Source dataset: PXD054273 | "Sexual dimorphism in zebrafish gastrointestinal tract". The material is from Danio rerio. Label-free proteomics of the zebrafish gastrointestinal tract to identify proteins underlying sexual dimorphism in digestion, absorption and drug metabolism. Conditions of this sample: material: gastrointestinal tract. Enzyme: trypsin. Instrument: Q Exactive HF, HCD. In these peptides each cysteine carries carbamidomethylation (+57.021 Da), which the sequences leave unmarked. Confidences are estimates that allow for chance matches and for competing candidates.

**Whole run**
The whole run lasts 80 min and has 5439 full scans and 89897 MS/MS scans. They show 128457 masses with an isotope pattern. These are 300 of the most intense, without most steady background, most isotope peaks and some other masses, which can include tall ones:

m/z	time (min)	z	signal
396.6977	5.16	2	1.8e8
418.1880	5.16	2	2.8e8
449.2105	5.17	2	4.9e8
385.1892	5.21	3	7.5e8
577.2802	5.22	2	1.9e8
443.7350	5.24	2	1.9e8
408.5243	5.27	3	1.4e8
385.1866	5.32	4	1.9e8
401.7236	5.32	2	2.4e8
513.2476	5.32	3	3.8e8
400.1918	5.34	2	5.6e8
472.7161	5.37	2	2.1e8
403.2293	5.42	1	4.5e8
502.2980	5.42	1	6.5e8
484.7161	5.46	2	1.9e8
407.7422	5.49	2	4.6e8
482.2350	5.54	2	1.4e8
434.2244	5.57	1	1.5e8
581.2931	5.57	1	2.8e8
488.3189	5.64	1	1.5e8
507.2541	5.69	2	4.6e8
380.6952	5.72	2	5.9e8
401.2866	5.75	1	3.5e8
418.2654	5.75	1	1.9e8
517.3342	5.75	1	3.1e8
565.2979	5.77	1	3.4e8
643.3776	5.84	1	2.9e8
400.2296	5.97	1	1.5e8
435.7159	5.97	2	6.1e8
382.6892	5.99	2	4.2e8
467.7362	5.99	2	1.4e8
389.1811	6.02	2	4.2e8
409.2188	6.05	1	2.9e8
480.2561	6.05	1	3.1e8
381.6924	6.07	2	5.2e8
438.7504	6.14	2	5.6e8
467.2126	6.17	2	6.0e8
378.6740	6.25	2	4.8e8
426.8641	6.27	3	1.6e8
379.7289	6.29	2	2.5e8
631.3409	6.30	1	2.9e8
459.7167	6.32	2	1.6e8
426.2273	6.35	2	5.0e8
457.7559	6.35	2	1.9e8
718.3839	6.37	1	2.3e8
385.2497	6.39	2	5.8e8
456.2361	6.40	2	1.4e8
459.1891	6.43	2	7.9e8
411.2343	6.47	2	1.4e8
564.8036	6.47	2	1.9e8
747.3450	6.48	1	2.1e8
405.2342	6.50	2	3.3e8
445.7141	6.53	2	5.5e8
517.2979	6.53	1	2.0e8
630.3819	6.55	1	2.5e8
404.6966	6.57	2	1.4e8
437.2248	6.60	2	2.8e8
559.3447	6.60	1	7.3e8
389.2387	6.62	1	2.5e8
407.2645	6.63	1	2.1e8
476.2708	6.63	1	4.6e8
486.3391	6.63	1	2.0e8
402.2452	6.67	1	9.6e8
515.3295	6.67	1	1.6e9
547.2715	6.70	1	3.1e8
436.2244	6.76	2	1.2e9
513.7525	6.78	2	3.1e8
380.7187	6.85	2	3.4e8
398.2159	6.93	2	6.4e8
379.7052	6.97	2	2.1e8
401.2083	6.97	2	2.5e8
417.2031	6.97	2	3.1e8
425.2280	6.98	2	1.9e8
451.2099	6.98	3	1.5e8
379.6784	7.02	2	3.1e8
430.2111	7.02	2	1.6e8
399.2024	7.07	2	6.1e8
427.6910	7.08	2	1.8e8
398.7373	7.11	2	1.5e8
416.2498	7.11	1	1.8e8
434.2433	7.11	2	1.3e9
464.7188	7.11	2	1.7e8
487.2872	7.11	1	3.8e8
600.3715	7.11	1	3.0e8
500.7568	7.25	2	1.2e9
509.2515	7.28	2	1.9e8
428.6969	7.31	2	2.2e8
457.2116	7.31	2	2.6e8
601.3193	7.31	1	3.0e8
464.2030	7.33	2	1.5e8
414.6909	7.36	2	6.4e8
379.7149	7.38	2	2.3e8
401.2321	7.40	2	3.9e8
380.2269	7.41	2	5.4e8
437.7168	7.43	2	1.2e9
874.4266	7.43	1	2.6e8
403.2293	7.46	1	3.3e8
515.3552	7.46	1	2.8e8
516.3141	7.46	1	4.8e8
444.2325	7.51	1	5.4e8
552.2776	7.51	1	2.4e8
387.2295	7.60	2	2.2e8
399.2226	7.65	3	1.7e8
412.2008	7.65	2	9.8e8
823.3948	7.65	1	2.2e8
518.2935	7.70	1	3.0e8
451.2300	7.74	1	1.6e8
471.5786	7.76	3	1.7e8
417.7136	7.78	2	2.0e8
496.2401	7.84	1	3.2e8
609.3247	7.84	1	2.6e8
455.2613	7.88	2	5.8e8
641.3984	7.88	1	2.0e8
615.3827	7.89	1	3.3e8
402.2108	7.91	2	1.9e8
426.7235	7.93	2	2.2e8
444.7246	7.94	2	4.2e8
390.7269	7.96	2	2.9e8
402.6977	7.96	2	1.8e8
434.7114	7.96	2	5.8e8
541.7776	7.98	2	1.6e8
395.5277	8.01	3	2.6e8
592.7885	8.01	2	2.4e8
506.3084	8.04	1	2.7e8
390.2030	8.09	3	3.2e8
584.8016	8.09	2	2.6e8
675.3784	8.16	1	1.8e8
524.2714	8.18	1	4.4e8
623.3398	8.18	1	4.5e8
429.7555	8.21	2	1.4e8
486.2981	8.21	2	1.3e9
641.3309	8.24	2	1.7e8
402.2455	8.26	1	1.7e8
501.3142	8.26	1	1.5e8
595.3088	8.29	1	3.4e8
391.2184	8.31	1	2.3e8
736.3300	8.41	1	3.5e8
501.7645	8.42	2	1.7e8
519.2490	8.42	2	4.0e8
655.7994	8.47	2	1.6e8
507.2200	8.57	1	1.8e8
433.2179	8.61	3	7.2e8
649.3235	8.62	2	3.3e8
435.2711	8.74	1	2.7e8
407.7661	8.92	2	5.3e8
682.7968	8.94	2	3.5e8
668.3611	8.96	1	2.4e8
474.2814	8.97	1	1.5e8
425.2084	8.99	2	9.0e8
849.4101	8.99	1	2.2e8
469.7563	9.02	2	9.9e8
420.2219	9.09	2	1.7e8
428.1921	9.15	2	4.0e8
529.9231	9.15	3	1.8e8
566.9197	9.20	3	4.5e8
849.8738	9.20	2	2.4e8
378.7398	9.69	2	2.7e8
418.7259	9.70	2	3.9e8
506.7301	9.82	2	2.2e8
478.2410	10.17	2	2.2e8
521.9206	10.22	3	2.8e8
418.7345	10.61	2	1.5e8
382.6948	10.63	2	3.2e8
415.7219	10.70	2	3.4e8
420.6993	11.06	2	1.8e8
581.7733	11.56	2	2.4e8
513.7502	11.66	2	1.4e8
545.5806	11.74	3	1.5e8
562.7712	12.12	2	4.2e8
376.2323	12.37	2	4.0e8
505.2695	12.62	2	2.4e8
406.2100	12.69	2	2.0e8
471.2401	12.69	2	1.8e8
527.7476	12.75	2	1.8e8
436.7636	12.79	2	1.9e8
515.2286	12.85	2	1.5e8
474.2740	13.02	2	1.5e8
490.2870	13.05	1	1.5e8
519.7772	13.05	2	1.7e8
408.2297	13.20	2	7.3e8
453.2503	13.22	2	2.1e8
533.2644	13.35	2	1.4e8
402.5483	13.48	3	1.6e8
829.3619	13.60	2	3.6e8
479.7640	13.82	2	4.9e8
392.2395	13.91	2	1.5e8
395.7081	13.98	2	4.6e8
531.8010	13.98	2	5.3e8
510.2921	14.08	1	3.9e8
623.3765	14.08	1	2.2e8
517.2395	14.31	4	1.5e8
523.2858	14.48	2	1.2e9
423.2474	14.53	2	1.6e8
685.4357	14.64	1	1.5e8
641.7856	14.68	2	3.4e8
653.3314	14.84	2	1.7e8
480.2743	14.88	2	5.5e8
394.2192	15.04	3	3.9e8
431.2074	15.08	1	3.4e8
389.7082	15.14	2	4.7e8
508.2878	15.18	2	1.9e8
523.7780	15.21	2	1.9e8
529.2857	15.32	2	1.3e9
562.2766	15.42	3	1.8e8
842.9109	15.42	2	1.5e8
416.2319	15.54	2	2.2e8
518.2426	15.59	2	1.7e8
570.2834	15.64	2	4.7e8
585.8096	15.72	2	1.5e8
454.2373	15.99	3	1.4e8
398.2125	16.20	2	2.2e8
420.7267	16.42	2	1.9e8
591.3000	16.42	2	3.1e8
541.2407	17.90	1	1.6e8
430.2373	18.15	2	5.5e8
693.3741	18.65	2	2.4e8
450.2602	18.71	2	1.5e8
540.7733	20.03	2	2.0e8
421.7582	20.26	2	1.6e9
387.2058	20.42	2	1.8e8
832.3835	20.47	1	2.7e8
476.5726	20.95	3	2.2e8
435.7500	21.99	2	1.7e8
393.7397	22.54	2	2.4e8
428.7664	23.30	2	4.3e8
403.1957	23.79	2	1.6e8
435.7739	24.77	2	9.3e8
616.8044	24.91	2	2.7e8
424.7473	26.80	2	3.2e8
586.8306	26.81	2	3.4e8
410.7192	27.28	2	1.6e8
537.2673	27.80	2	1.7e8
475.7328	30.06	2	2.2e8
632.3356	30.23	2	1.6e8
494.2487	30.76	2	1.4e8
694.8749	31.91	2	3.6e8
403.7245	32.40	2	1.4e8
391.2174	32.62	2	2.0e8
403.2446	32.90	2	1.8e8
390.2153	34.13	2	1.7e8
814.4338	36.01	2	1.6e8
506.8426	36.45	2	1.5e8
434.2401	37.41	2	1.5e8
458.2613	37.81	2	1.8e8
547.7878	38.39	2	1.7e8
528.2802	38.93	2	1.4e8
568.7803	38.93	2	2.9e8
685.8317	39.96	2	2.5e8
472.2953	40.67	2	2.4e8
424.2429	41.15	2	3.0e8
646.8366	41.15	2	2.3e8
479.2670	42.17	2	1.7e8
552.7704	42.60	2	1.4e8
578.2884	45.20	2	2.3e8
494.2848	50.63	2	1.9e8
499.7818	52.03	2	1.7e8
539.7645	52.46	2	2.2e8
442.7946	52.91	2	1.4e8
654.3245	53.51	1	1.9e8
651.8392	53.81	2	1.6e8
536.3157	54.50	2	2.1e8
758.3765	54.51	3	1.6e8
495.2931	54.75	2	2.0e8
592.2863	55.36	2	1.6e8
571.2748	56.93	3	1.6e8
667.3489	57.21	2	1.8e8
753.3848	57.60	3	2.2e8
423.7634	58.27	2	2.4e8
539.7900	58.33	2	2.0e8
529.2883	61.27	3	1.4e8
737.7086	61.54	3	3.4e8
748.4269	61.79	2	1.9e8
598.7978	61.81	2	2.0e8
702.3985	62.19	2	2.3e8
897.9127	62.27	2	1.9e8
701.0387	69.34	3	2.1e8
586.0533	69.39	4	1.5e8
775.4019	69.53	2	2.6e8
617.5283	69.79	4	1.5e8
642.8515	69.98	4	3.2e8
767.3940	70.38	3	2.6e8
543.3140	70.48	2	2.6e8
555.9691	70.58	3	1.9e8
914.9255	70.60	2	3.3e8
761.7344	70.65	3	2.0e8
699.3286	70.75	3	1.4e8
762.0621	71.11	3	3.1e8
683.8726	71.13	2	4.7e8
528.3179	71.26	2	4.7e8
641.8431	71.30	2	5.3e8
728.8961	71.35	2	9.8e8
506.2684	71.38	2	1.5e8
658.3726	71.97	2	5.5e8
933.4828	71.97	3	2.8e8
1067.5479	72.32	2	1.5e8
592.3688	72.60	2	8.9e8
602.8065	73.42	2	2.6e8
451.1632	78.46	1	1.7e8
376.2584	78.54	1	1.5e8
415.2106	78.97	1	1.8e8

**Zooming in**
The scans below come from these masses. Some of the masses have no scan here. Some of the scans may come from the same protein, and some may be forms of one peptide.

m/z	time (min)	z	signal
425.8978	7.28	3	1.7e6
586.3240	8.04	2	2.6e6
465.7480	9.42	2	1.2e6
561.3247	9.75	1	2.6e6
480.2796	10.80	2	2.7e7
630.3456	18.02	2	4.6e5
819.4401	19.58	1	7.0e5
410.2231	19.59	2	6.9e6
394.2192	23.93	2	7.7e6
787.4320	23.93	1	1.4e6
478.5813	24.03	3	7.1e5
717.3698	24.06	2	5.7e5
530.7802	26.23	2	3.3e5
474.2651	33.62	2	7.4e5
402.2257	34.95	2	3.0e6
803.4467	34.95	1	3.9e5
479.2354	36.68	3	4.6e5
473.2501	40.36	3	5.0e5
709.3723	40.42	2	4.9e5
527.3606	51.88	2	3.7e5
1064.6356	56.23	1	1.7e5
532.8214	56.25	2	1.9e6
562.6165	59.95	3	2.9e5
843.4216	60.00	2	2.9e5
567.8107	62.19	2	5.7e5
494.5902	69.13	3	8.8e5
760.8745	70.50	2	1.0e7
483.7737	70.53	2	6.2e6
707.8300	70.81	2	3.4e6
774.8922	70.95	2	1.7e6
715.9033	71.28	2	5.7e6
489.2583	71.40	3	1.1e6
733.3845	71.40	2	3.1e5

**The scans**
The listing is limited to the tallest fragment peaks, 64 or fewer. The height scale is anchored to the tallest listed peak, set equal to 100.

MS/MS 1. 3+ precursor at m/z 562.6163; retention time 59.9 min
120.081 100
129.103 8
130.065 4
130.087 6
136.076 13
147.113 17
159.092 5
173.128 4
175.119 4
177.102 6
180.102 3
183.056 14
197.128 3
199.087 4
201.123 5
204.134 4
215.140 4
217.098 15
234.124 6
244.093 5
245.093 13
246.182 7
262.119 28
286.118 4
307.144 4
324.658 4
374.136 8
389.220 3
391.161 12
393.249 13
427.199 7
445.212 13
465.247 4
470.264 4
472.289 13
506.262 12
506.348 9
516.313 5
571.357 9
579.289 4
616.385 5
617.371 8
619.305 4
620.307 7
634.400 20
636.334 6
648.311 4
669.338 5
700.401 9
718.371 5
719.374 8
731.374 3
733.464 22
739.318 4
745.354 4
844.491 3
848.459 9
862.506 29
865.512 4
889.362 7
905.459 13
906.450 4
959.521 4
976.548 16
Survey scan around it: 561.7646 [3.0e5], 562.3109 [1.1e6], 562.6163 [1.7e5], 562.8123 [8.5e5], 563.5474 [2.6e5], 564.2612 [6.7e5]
Peaks accounted for: y1 (147.113), y2 (307.144), y7 (848.459), b4 (465.247), b5 (579.289), b6 (739.318), y1-H2O (129.103), y1-NH3 (130.087)
First choice: HDLVNCVTLDVICK
Estimated confidence: 80%
Alternative assignments: something else [20%]
Protein: Cholesterol 24-hydroxylase (cyp46a1.1, Q504G3), if the peptide is right

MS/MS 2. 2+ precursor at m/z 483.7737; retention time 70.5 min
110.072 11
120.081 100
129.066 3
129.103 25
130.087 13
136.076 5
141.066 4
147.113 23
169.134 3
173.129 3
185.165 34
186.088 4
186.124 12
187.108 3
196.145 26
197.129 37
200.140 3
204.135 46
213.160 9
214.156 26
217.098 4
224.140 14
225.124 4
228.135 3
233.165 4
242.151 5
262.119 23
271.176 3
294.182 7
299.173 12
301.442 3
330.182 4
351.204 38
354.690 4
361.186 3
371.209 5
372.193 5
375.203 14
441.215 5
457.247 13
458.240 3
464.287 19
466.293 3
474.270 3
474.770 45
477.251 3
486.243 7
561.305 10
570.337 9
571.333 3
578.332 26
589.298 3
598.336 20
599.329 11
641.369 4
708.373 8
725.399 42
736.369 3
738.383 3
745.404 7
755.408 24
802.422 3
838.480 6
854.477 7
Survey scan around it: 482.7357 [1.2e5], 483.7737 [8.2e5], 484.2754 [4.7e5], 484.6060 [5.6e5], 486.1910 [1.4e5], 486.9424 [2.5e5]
Peaks accounted for: y1 (147.113), y2 (204.135), y3 (351.204), y4 (464.287), y5 (578.332), y6 (725.399), y7 (838.480), b2 (242.151), y1-H2O (129.103), y1-NH3 (130.087), y2-H2O (186.124), y2-NH3 (187.108), y5-NH3 (561.305), y6-NH3 (708.373), y6-NH3(2+) (354.690), b2-H2O (224.140), b2-NH3 (225.124), b3-H2O (371.209), b3-NH3 (372.193), b5-H2O (598.336), b6-H2O (745.404), b7-H2O (802.422), a2 (214.156), precursor-H2O(2+) (474.770), int(NL-CO) (200.140), int(NL) (228.135), int(FN) (262.119), int(LFN) (375.203), imm. F (120.081)
First choice: QLFNLFGK
Estimated confidence: 99%
Protein: Cholesterol 24-hydroxylase (cyp46a1.1, Q504G3)

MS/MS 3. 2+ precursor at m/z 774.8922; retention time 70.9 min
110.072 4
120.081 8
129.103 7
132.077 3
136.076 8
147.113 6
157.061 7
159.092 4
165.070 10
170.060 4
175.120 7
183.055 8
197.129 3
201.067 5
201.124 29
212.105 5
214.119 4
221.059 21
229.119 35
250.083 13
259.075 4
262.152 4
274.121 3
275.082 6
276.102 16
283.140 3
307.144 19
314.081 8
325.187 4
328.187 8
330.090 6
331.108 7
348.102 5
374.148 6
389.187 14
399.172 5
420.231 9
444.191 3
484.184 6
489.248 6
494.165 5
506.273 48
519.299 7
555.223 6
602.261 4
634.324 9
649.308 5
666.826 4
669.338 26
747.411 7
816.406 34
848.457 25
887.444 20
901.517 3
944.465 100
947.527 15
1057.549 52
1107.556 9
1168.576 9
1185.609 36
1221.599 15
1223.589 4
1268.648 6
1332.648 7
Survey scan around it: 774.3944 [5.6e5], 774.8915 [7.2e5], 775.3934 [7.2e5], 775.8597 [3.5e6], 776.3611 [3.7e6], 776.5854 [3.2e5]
Peaks accounted for: y1 (147.113), y2 (307.144), y3 (420.231), y4 (519.299), y5 (634.324), y6 (747.411), y7 (848.457), y8 (947.527), y9 (1107.556), y10 (1221.599), b2 (229.119), b3 (328.187), b5 (602.261), y1-H2O (129.103), a2 (201.124), int(VNC) (374.148)
First choice: DLVNCVTLDVICK
Estimated confidence: 99%
Protein: Cholesterol 24-hydroxylase (cyp46a1.1, Q504G3)

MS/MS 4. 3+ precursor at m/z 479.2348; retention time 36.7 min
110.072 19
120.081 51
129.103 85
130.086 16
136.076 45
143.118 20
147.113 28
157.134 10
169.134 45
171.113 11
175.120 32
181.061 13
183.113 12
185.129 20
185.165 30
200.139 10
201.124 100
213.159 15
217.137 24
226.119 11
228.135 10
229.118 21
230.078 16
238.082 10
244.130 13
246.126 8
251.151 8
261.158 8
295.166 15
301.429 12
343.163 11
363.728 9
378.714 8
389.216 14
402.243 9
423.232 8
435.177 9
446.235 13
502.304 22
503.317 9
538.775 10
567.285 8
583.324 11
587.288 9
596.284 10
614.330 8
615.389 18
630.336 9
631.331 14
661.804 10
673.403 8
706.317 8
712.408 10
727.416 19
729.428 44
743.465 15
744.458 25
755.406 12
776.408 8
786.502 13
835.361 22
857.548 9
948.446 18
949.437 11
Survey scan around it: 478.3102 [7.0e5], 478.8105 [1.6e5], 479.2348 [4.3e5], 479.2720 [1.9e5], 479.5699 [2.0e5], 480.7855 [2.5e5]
Peaks accounted for: y1 (147.113), y2 (261.158), y4 (446.235), y6 (706.317), y7 (835.361), y8 (948.446), y9(2+) (538.775), y10(2+) (596.284), y11(2+) (661.804), y1-H2O (129.103), y1-NH3 (130.086), y2-NH3 (244.130), y10-H2O(2+) (587.288), b5-H2O (583.324), a2 (217.137)
First choice: LMDKLEEMANNK
Estimated confidence: 99%
Protein: Cholesterol 24-hydroxylase (cyp46a1.1, Q504G3)

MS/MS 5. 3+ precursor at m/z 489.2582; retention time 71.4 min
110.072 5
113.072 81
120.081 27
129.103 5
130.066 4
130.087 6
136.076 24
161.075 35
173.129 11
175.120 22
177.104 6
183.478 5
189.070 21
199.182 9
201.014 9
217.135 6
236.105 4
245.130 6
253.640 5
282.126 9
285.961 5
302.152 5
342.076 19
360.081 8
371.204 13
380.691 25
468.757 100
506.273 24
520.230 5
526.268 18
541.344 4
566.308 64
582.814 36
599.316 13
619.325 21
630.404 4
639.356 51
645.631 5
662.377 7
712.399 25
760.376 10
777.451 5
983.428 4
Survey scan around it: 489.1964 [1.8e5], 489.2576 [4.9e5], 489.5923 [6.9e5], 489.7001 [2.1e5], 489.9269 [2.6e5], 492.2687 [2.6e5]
Peaks accounted for: y1 (175.120), y4 (566.308), y7(2+) (468.757), y8(2+) (526.268), y9(2+) (582.814), y10(2+) (639.356), b2 (189.070), b3 (302.152), a2 (161.075), int(MI-CO) (217.135), int(MI) (245.130), int(DVR) (371.204), imm. F (120.081)
First choice: GMILDVRDPFFR
Estimated confidence: 99%
Protein: Cholesterol 24-hydroxylase (cyp46a1.1, Q504G3)

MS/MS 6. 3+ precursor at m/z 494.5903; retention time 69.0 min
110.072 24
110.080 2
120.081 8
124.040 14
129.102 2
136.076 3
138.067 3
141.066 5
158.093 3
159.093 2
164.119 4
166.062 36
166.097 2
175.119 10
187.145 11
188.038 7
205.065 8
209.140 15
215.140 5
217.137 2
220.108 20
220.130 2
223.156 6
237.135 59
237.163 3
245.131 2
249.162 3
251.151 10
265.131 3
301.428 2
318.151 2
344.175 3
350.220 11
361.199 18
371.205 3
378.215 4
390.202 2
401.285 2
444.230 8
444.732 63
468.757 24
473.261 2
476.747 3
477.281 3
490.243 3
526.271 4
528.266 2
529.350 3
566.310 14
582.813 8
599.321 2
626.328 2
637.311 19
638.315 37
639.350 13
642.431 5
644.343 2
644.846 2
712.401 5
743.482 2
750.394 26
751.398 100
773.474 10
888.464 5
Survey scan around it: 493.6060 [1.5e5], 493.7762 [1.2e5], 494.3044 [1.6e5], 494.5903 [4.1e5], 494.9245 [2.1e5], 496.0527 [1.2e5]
Relative to scan 5, the neutral mass is about 16.00 Da heavier. Shared peaks include scan 5's y1, y4, y7(2+), y8(2+), y9(2+) and y10(2+). Moved by the same mass: that scan's b2 to 205.065, b3 to 318.151.
Peaks accounted for: y1 (175.119), y4 (566.310), y7(2+) (468.757), y8(2+) (526.271), y9(2+) (582.813), y10(2+) (639.350), b2 (205.065), b3 (318.151), y1-NH3 (158.093), b2-CH4SO (141.066), precursor-CH4SO(3+) (473.261), imm. F (120.081)
First choice: GM[Oxidation]ILDVRDPFFR
Estimated confidence: 90%
Protein: Cholesterol 24-hydroxylase (cyp46a1.1, Q504G3)

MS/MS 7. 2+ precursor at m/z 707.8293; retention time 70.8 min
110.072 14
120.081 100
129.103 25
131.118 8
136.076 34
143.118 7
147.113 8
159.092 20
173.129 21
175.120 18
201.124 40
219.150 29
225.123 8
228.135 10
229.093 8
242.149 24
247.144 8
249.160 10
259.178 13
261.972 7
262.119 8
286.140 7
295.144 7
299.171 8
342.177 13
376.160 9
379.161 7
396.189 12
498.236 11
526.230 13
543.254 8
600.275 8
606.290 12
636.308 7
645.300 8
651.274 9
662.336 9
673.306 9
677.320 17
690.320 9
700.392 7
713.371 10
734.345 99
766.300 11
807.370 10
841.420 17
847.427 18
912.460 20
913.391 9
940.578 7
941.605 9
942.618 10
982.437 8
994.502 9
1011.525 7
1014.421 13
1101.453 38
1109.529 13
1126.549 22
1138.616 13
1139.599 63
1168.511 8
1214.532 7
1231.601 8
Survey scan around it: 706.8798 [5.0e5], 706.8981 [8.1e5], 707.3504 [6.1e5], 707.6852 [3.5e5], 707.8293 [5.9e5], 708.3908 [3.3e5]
Peaks accounted for: y1 (175.120), y5 (651.274), y6 (766.300), y8 (1014.421), y9 (1101.453), y10 (1214.532), b2 (201.124), a2 (173.129), imm. F (120.081)
First choice: SLISTFDEMSER
Estimated confidence: 99%
Protein: Cholesterol 24-hydroxylase (cyp46a1.1, Q504G3)

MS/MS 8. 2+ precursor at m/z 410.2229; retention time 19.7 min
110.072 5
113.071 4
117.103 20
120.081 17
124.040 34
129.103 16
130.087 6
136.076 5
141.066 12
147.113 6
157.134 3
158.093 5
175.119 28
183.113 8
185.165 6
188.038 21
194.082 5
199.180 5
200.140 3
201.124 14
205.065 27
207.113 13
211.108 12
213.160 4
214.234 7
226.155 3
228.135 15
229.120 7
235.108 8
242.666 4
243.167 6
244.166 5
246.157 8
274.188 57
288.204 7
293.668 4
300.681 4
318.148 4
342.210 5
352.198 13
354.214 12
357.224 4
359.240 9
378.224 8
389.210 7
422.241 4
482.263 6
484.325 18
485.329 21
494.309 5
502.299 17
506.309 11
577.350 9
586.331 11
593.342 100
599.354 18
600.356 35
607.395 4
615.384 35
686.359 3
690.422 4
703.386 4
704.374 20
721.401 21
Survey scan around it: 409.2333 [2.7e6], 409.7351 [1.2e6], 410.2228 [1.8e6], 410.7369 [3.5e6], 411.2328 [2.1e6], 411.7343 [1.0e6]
Compared with scan 6, this peptide measures about 662.32 Da lighter. Shared peaks include scan 6's b2, b3 and y1.
Peaks accounted for: y1 (175.119), y2 (274.188), y4 (502.299), y5 (615.384), b2 (205.065), b3 (318.148), y1-NH3 (158.093), b2-CH4SO (141.066), b5-CH4SO (482.263), precursor-CH4SO(2+) (378.224)
First choice: GM[Oxidation]ILDVR
Estimated confidence: 99%
Protein: Cholesterol 24-hydroxylase (cyp46a1.1, Q504G3)

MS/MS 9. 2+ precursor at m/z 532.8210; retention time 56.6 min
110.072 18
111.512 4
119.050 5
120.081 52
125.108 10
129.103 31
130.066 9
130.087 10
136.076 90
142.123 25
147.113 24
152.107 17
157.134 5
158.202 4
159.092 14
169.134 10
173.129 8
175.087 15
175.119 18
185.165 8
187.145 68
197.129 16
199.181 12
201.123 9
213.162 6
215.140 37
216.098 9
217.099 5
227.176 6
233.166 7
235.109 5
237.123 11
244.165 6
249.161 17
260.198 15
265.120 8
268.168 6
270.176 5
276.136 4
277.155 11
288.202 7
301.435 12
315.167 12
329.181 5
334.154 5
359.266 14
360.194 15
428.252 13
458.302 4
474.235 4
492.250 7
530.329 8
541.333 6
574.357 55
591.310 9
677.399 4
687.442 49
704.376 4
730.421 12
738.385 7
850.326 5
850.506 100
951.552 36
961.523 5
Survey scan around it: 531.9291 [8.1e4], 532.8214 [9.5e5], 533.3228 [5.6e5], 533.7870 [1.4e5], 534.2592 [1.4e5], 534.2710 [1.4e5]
Peaks accounted for: y1 (147.113), y2 (260.198), y3 (359.266), y4(2+) (244.165), y5 (574.357), y6 (687.442), y7 (850.506), y8 (951.552), b2 (215.140), y1-H2O (129.103), y1-NH3 (130.087), b2-H2O (197.129), b3-H2O (360.194), a2 (187.145), int(LS-CO) (173.129), int(VL-CO) (185.165), int(LS) (201.123), int(VL) (213.162), int(SQ) (216.098), int(TY-CO) (237.123), int(YL-CO) (249.161), int(TY) (265.120), int(YL) (277.155), int(SQV) (315.167), int(LSQ) (329.181), int(LSQV) (428.252), int(YLSQ) (492.250), imm. Y (136.076)
First choice: LTYLSQVLK
Estimated confidence: 99%
Protein: Cholesterol 24-hydroxylase (cyp46a1.1, Q504G3)

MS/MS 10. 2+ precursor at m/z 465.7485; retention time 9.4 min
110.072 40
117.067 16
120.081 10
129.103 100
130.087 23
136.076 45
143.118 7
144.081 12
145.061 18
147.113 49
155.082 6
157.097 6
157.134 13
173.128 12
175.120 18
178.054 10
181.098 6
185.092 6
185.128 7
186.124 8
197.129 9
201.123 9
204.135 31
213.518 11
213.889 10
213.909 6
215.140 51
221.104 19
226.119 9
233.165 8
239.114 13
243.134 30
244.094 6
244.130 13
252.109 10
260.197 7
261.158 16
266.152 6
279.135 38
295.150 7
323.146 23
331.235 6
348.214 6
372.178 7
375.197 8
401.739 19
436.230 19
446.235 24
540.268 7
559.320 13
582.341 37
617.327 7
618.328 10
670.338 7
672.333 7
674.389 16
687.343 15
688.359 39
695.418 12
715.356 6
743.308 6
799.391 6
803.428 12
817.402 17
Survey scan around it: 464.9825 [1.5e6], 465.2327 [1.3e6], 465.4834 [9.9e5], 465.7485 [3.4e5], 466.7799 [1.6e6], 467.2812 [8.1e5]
Peaks accounted for: y1 (147.113), y2 (261.158), y3 (375.197), y4 (446.235), y5 (559.320), y6 (688.359), y7 (817.402), b2 (243.134), b3 (372.178), b6 (670.338), y1-H2O (129.103), y1-NH3 (130.087), y2-NH3 (244.130), y7-H2O (799.391), a2 (215.140)
First choice: LEEIANNK
Estimated confidence: 99%
Protein: a variant or close relative of Cholesterol 24-hydroxylase (cyp46a1.1, Q504G3)

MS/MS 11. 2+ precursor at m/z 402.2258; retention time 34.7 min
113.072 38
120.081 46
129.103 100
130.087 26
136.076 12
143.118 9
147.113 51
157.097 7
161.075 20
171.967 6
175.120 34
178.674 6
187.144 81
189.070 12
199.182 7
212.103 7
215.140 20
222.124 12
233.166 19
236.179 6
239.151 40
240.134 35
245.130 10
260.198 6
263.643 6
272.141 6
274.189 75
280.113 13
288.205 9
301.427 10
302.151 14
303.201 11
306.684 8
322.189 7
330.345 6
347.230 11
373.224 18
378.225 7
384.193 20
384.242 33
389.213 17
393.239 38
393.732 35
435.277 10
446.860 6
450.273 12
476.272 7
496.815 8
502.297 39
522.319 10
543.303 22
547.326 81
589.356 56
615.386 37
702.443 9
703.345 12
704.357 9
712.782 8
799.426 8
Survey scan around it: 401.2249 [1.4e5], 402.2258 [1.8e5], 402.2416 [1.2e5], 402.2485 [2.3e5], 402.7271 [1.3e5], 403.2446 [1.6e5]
Against scan 8, this peptide measures about 15.99 Da lighter. Recurring here: scan 8's y1, y2, y4 and y5. Shifted by that mass: scan 8's b2 to 189.070, b3 to 302.151.
Peaks accounted for: y1 (175.120), y2 (274.189), y3 (389.213), y4 (502.297), y5 (615.386), b2 (189.070), b3 (302.151), a2 (161.075)
First choice: GMILDVR
Estimated confidence: 98%
Protein: Cholesterol 24-hydroxylase (cyp46a1.1, Q504G3)

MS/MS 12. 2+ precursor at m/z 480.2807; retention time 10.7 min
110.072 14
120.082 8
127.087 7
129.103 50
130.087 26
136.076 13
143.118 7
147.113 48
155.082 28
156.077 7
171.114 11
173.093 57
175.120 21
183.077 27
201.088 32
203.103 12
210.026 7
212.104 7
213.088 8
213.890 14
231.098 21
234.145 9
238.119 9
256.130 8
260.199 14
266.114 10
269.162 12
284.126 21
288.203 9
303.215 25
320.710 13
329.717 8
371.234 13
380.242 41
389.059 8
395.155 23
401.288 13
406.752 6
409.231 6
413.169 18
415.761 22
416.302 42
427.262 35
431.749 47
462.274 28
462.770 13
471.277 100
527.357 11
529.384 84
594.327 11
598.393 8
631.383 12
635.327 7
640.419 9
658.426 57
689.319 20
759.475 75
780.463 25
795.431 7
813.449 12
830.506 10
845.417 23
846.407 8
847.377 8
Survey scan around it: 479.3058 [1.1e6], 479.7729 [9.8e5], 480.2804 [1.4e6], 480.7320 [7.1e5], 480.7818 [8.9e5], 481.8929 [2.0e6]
Peaks accounted for: y1 (147.113), y2 (303.215), y3 (416.302), y4 (529.384), y5 (658.426), y5(2+) (329.717), y6 (759.475), y6(2+) (380.242), y7 (830.506), y7(2+) (415.761), b2 (201.088), b7 (813.449), y1-H2O (129.103), y1-NH3 (130.087), y5-H2O (640.419), y5-H2O(2+) (320.710), y6-H2O(2+) (371.234), y7-H2O(2+) (406.752), b2-H2O (183.077), b3-H2O (284.126), b4-H2O (413.169), a2 (173.093), precursor-H2O(2+) (471.277), int(TE-CO) (203.103), int(TE-H2O) (213.088), int(TE) (231.098)
First choice: EATELLRK
Estimated confidence: 99%
Protein: Cholesterol 24-hydroxylase (cyp46a1.1, Q504G3)

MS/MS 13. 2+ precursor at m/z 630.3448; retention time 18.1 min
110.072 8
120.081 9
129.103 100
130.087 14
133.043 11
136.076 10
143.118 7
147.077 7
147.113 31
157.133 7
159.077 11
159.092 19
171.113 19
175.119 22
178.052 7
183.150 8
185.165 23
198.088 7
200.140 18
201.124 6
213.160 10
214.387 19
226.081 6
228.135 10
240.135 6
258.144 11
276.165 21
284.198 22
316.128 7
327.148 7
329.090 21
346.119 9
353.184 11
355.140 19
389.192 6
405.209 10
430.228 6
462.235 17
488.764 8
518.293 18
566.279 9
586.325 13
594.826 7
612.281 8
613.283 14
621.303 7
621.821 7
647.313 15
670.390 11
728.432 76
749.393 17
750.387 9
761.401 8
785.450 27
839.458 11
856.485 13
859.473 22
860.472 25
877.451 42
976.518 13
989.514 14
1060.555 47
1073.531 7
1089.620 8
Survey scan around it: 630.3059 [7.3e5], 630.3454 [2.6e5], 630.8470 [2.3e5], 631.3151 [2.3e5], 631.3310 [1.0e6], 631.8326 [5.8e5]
Peaks accounted for: y1 (147.113), y7 (761.401), y8 (860.472), y9 (989.514), y10 (1060.555), y11(2+) (594.826), b2 (200.140), y1-H2O (129.103), y1-NH3 (130.087)
First choice: AKAEVDEVLGTK
Estimated confidence: 99%
Protein: Cholesterol 24-hydroxylase (cyp46a1.1, Q504G3)

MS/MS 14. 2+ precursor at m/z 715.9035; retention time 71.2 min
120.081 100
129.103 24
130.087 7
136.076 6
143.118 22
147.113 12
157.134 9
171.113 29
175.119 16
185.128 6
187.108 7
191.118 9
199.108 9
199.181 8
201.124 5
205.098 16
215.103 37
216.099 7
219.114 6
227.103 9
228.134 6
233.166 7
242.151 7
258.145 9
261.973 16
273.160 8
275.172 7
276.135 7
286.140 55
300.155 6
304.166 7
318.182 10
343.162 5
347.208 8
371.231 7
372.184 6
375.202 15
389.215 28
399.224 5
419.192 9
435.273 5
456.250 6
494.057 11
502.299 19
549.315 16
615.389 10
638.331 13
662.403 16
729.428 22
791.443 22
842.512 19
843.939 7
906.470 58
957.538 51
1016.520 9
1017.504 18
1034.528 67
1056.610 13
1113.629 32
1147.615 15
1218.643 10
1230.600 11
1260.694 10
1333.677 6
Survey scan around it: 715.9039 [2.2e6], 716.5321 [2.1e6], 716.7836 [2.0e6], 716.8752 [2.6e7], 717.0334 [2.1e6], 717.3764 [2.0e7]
Peaks accounted for: y1 (147.113), y2 (275.172), y3 (389.215), y4 (502.299), y5 (615.389), y6 (729.428), y7 (842.512), y8 (957.538), y9 (1056.610), y10 (1113.629), y11 (1260.694), b2 (171.113), b3 (318.182), b4 (375.202), y1-H2O (129.103), y1-NH3 (130.087), y2-NH3 (258.145), y3-NH3 (372.184), a2 (143.118), a4 (347.208), int(AF-CO) (191.118), int(FG) (205.098), int(AF) (219.114), int(LN) (228.134), int(AFG) (276.135), int(FGV) (304.166), int(DLN) (343.162), int(FGVD) (419.192), int(DLNL) (456.250), imm. F (120.081)
First choice: VAFGVDLNLLNQK
Estimated confidence: 99%
Protein: Cholesterol 24-hydroxylase (cyp46a1.1, Q504G3)
Probably co-isolated: VDALQDEINFLR, charge 2, m/z 716.87; its peaks: y1 (175.119), b2 (215.103), b3 (286.140), b4 (399.224), y3 (435.273), y4 (549.315), y5 (662.403), y6 (791.443), y7 (906.470), y8 (1034.528), y9 (1147.615), y10 (1218.643), y11 (1333.677)

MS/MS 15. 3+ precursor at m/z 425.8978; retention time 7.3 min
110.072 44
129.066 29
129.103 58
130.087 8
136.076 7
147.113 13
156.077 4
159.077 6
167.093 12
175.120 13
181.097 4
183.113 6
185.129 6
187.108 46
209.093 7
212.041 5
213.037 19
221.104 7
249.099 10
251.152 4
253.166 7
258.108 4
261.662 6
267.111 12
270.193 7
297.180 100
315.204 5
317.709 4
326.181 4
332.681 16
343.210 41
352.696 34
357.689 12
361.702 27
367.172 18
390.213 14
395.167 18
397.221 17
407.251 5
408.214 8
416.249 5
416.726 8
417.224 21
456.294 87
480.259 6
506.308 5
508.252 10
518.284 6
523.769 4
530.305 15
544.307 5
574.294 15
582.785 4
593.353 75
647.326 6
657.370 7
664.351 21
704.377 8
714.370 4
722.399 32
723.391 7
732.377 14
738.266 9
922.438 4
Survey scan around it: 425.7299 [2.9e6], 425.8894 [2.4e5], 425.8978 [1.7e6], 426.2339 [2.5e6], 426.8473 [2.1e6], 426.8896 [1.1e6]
Peaks accounted for: y1 (175.120), y3 (417.224), y4 (530.305), y5 (732.377), y8(2+) (523.769), y9(2+) (574.294), b5 (544.307)
First choice: KTGEKW[Oxidation]IQNR
Estimated confidence: 40%
Alternative assignments: something else [60%]
Protein: Cholesterol 24-hydroxylase (cyp46a1.1, Q504G3), if the peptide is right

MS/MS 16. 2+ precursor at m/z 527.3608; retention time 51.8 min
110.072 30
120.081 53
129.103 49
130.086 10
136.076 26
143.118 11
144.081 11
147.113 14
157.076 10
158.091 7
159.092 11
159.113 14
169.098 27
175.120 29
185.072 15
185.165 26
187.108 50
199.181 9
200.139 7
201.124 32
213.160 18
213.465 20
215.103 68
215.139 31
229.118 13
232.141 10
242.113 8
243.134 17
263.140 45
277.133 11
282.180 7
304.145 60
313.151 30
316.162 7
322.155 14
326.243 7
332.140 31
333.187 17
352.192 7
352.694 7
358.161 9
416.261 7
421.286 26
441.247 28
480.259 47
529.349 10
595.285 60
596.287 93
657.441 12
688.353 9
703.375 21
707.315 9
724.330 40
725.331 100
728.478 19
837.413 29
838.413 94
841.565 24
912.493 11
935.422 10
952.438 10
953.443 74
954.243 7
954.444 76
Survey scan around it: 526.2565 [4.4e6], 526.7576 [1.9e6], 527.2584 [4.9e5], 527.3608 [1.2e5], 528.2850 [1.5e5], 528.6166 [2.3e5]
Peaks accounted for: y1 (175.120), y3 (416.261), y4 (529.349), y5 (657.441), y6 (728.478), y7 (841.565), y7(2+) (421.286), b2 (213.160), b3 (326.243), y1-NH3 (158.091), a2 (185.165)
First choice: LVLAKLLQR
Estimated confidence: 90%
Protein: Cholesterol 24-hydroxylase (cyp46a1.1, Q504G3)
Probably co-isolated: VDLEDFTGR, charge 2, m/z 526.26; its peaks: b2 (215.103), y2 (232.141), y3 (333.187), y4 (480.259), y5 (595.285), y6 (724.330), y7 (837.413), y8 (952.438)

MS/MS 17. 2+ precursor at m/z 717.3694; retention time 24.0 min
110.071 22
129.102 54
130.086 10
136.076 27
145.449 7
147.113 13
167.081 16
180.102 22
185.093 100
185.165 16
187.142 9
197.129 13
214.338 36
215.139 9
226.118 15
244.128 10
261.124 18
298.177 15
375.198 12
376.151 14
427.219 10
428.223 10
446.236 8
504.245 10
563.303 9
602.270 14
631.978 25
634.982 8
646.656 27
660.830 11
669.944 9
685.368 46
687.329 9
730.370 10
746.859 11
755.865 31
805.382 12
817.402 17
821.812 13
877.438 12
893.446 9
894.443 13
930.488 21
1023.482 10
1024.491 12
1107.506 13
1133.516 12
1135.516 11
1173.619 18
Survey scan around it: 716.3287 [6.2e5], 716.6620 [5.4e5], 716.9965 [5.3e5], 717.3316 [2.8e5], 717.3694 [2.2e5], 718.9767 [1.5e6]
Against scan 10, the neutral mass is about 503.24 Da heavier. Shared peaks include scan 10's y1, y3, y4 and y7.
Peaks accounted for: y1 (147.113), y3 (375.198), y4 (446.236), y7 (817.402), y8 (930.488), y10 (1173.619), y11(2+) (660.830), b2 (261.124), b3 (376.151), b4 (504.245), y1-H2O (129.102), y1-NH3 (130.086), y2-NH3 (244.128), y4-H2O (428.223), b2-CH4SO (197.129), precursor-CH4SO(2+) (685.368)
First choice: LM[Oxidation]DKLEEIANNK
Estimated confidence: 99%
Protein: a variant or close relative of Cholesterol 24-hydroxylase (cyp46a1.1, Q504G3)

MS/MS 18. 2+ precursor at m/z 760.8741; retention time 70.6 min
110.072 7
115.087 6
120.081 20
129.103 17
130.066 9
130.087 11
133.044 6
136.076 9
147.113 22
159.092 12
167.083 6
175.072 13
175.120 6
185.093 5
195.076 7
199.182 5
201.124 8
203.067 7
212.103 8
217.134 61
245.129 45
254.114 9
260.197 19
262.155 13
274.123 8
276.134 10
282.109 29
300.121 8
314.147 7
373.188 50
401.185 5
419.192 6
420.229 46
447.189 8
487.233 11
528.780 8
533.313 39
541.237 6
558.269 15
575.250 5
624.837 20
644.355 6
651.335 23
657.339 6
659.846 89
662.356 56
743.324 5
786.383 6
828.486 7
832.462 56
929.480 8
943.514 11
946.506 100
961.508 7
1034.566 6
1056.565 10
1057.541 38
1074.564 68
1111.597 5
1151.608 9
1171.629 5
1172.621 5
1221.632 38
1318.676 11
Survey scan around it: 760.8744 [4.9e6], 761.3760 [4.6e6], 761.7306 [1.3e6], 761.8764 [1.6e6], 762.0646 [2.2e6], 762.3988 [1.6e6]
Peaks accounted for: y1 (147.113), y2 (260.197), y3 (420.229), y4 (533.313), y5 (662.356), y7 (832.462), y8 (946.506), y9 (1074.564), y10 (1221.632), y11 (1318.676), y11(2+) (659.846), b2 (203.067), b3 (300.121), b4 (447.189), b5 (575.250), y1-H2O (129.103), y1-NH3 (130.087), y8-NH3 (929.480), y9-NH3 (1057.541), y9-H2O(2+) (528.780), y11-NH3(2+) (651.335), b3-H2O (282.109), a2 (175.072), a4 (419.192), int(SP-H2O) (167.083), int(SP) (185.093), int(PF-CO) (217.134), int(PF) (245.129), int(LC) (274.123), int(FQ) (276.134), int(QNA) (314.147), int(PFQ) (373.188), int(PFQN) (487.233), int(PFQNA) (558.269), int(PFQNAV) (657.339), imm. F (120.081), imm. C(cam) (133.044)
First choice: DSPFQNAVELCLK
Estimated confidence: 99%
Protein: Cholesterol 24-hydroxylase (cyp46a1.1, Q504G3)

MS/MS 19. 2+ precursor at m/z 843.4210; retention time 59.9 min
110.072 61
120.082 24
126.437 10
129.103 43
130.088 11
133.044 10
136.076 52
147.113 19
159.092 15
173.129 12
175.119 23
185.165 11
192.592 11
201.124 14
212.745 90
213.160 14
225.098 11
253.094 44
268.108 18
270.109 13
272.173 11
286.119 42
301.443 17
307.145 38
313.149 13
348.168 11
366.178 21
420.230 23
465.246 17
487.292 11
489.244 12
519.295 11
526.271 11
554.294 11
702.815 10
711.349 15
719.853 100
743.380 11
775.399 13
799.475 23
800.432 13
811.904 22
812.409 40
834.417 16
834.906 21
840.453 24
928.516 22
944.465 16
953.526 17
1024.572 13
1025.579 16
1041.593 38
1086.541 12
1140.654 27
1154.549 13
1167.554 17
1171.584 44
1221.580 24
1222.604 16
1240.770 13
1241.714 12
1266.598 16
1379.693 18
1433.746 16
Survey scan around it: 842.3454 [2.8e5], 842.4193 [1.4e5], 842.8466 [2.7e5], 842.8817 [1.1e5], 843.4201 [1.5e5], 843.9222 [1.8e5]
Compared with scan 3, the neutral mass is about 137.06 Da heavier. Shared peaks include scan 3's y1, y2, y3, y4 and y10. Moved by the same mass: scan 3's b2 to 366.178 (b3 here), b3 to 465.246 (b4 here).
Peaks accounted for: y1 (147.113), y2 (307.145), y3 (420.230), y4 (519.295), y10 (1221.580), y12 (1433.746), b2 (253.094), b3 (366.178), b4 (465.246), b10 (1167.554), b11 (1266.598), b12 (1379.693), y1-H2O (129.103), y1-NH3 (130.088), b3-H2O (348.168), a2 (225.098), precursor-H2O(2+) (834.417), precursor-NH3(2+) (834.906), imm. H (110.072), imm. C(cam) (133.044)
First choice: HDLVNCVTLDVICK
Estimated confidence: 99%
Protein: Cholesterol 24-hydroxylase (cyp46a1.1, Q504G3)

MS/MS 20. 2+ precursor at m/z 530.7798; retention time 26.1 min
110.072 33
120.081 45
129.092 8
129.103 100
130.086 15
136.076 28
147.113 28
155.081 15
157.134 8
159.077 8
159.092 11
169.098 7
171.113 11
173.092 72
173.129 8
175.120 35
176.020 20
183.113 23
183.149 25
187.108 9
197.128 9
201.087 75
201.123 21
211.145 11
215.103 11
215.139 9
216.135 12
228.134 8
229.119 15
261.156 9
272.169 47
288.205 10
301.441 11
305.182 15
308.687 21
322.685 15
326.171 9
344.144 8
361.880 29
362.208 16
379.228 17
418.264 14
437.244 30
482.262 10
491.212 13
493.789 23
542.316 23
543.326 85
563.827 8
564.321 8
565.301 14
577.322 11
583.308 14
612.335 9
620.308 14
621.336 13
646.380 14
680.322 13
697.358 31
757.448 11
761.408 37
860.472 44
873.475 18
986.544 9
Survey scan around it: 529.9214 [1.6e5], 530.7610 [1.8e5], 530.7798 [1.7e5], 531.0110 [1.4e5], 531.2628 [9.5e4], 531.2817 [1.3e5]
Compared with scan 13, the neutral mass is about 199.13 Da lighter. Recurring here: scan 13's y1, y7 and y8.
Peaks accounted for: y1 (147.113), y3 (305.182), y4 (418.264), y6 (646.380), y7 (761.408), y8 (860.472), b2 (201.087), y1-H2O (129.103), y1-NH3 (130.086), a2 (173.092), int(EVD) (344.144)
First choice: AEVDEVLGTK
Estimated confidence: 99%
Protein: Cholesterol 24-hydroxylase (cyp46a1.1, Q504G3)

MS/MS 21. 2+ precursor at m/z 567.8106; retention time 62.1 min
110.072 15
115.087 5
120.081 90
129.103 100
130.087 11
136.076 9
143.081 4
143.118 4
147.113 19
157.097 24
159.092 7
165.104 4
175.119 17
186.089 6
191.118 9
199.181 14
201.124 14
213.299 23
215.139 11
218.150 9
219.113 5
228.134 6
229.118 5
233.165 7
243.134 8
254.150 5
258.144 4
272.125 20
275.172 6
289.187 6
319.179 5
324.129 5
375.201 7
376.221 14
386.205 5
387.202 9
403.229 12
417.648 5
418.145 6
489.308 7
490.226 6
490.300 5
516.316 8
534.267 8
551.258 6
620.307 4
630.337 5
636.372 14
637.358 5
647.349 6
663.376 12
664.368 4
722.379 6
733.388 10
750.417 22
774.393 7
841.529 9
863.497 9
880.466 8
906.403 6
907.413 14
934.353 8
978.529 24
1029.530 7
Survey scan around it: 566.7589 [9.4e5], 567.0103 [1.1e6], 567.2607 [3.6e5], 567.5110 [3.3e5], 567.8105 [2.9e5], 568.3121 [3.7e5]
Peaks accounted for: y1 (147.113), y2 (275.172), y3 (376.221), y4 (489.308), y5 (636.372), y6 (750.417), y7 (863.497), y8 (978.529), b2 (157.097), b3 (272.125), y1-NH3 (130.087), y2-NH3 (258.144), y6-NH3 (733.388), a2 (129.103), int(DL-CO) (201.124), int(LT) (215.139), int(LN) (228.134), int(DL) (229.118), int(LNF) (375.201), imm. F (120.081)
First choice: GVDLNFLTQK
Estimated confidence: 99%
Protein: a variant or close relative of Cholesterol 24-hydroxylase (cyp46a1.1, Q504G3)

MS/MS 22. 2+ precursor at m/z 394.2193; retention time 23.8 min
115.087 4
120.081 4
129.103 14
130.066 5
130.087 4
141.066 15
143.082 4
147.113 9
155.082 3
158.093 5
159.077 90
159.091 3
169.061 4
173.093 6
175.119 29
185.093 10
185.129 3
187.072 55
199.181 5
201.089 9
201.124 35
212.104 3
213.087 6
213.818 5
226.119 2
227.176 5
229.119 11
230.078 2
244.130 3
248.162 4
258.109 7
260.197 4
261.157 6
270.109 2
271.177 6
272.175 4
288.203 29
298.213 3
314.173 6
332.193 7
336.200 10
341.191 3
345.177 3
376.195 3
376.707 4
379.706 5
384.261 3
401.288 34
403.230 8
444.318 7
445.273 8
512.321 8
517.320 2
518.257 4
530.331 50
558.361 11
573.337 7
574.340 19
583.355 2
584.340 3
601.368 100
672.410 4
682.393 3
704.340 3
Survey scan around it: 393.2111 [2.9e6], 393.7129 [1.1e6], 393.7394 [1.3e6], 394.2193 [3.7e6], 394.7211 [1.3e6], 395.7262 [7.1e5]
Peaks accounted for: y1 (175.119), y2 (288.203), y3 (401.288), y4 (530.331), y5 (601.368), y6 (672.410), b2 (187.072), b3 (258.109), y1-NH3 (158.093), y2-NH3 (271.177), y3-NH3 (384.261), y4-H2O (512.321), y5-H2O (583.355), y5-NH3 (584.340), b2-H2O (169.061), a2 (159.077), int(AA-CO) (115.087), int(AA) (143.082), int(AE-CO) (173.093), int(LL-CO) (199.181), int(AE) (201.089), int(LL) (227.176), int(AEL) (314.173)
First choice: DAAELLR
Estimated confidence: 99%
Protein: a variant or close relative of Cholesterol 24-hydroxylase (cyp46a1.1, Q504G3)

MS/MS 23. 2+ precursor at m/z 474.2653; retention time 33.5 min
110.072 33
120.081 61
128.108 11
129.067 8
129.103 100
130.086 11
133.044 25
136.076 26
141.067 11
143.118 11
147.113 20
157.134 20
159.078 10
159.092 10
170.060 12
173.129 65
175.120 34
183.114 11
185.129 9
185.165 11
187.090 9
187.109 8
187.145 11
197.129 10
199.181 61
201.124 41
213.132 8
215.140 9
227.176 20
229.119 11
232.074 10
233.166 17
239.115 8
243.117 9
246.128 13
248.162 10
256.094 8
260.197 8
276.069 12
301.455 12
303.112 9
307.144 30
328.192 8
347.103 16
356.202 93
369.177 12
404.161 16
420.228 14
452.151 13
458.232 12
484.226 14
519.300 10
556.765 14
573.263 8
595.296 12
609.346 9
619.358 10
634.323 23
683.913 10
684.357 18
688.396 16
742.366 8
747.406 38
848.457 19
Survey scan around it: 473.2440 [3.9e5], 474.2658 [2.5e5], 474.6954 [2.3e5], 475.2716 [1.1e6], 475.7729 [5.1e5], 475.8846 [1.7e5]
Relative to scan 3, the neutral mass is about 601.25 Da lighter. Recurring here: scan 3's y1, y2, y3, y4, y5, y6 and y7.
Peaks accounted for: y1 (147.113), y2 (307.144), y3 (420.228), y4 (519.300), y5 (634.323), y6 (747.406), y7 (848.457), b2 (201.124), y1-H2O (129.103), y1-NH3 (130.086), b2-H2O (183.114), a2 (173.129), imm. C(cam) (133.044)
First choice: VTLDVICK
Estimated confidence: 99%
Protein: Cholesterol 24-hydroxylase (cyp46a1.1, Q504G3)

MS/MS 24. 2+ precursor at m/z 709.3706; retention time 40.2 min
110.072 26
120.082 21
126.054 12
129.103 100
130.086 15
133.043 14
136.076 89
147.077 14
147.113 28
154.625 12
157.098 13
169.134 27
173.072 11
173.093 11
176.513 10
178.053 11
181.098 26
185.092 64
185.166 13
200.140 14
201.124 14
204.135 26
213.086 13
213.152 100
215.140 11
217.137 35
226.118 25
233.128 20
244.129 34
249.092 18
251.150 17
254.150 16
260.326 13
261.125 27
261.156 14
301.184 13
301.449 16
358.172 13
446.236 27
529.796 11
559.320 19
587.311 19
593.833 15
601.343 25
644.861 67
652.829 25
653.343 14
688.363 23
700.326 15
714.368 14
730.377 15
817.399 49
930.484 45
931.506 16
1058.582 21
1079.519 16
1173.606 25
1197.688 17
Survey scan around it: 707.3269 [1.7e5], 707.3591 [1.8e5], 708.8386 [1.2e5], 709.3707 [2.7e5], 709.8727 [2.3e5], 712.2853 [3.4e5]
Relative to scan 17, this peptide measures about 16.00 Da lighter. The peaks in common include that scan's y1, y4, y7, y8 and y10. Moved by the same mass, divided by the ion's charge: scan 17's y11(2+) to 652.829.
Peaks accounted for: y1 (147.113), y2 (261.156), y4 (446.236), y5 (559.320), y6 (688.363), y7 (817.399), y8 (930.484), y9 (1058.582), y9(2+) (529.796), y10 (1173.606), y10(2+) (587.311), y11(2+) (652.829), b5 (601.343), b6 (730.377), y1-H2O (129.103), y1-NH3 (130.086), y2-NH3 (244.129), y3-NH3 (358.172), a2 (217.137)
First choice: LMDKLEEIANNK
Estimated confidence: 99%
Protein: a variant or close relative of Cholesterol 24-hydroxylase (cyp46a1.1, Q504G3)

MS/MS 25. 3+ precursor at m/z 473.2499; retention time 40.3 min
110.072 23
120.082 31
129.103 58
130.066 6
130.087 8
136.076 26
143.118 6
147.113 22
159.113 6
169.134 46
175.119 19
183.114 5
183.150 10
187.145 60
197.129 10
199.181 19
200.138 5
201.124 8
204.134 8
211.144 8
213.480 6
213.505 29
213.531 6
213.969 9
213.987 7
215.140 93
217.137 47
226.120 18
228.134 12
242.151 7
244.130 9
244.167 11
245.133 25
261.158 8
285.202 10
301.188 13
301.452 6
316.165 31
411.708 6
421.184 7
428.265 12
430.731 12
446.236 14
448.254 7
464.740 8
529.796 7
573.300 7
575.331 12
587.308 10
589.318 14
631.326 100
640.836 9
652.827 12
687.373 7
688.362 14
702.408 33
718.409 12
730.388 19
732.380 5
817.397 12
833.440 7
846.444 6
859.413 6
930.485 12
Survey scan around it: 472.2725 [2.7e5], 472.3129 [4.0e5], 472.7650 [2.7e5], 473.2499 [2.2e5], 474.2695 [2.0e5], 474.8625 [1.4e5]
Same neutral mass as scan 24, at another charge and at about the same time. Shared peaks include scan 24's y2, y4, y6, y7, y8, y9(2+), y10(2+) and y11(2+).
Peaks accounted for: y1 (147.113), y2 (261.158), y4 (446.236), y6 (688.362), y7 (817.397), y8 (930.485), y9(2+) (529.796), y10(2+) (587.308), y11(2+) (652.827), b2 (245.133), b6 (730.388), b7 (859.413), y1-H2O (129.103), y1-NH3 (130.087), y2-NH3 (244.130), a2 (217.137)
First choice: LMDKLEEIANNK
Estimated confidence: 99%
Protein: a variant or close relative of Cholesterol 24-hydroxylase (cyp46a1.1, Q504G3)

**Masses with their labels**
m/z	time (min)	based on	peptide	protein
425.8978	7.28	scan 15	KTGEKW[Oxidation]IQNR (only a guess)	cyp46a1.1, if the peptide is right
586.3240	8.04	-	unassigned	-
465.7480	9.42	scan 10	LEEIANNK	a variant or close relative of cyp46a1.1
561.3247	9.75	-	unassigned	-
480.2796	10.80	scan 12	EATELLRK	cyp46a1.1
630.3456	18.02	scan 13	AKAEVDEVLGTK	cyp46a1.1
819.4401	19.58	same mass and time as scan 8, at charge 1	GM[Oxidation]ILDVR	cyp46a1.1
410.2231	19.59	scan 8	GM[Oxidation]ILDVR	cyp46a1.1
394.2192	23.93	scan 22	DAAELLR	a variant or close relative of cyp46a1.1
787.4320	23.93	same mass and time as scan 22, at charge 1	DAAELLR	a variant or close relative of cyp46a1.1
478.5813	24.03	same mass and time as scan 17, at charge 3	LM[Oxidation]DKLEEIANNK	a variant or close relative of cyp46a1.1
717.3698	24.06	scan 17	LM[Oxidation]DKLEEIANNK	a variant or close relative of cyp46a1.1
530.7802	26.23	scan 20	AEVDEVLGTK	cyp46a1.1
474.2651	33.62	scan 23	VTLDVICK	cyp46a1.1
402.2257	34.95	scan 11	GMILDVR	cyp46a1.1
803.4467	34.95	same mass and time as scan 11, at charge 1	GMILDVR	cyp46a1.1
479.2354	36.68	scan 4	LMDKLEEMANNK	cyp46a1.1
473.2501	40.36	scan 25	LMDKLEEIANNK	a variant or close relative of cyp46a1.1
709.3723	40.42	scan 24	LMDKLEEIANNK	a variant or close relative of cyp46a1.1
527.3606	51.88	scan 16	LVLAKLLQR	cyp46a1.1
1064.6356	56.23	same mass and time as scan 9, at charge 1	LTYLSQVLK	cyp46a1.1
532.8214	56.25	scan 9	LTYLSQVLK	cyp46a1.1
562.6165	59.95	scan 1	HDLVNCVTLDVICK (uncertain)	cyp46a1.1, if the peptide is right
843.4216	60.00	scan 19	HDLVNCVTLDVICK	cyp46a1.1
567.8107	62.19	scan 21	GVDLNFLTQK	a variant or close relative of cyp46a1.1
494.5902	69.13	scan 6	GM[Oxidation]ILDVRDPFFR	cyp46a1.1
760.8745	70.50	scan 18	DSPFQNAVELCLK	cyp46a1.1
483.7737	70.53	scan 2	QLFNLFGK	cyp46a1.1
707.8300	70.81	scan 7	SLISTFDEMSER	cyp46a1.1
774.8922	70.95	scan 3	DLVNCVTLDVICK	cyp46a1.1
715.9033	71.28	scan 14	VAFGVDLNLLNQK	cyp46a1.1
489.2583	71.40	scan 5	GMILDVRDPFFR	cyp46a1.1
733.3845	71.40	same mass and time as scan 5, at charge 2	GMILDVRDPFFR	cyp46a1.1

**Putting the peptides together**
- Scans 2, 3, 4, 5, 6, 7, 8, 9, 10, 11, 12, 13, 14, 16, 17, 18, 19, 20, 21, 22, 23, 24 and 25: 19 peptides of Cholesterol 24-hydroxylase (cyp46a1.1, Q504G3) or of its close relatives. Scans 1 and 15 may belong here too.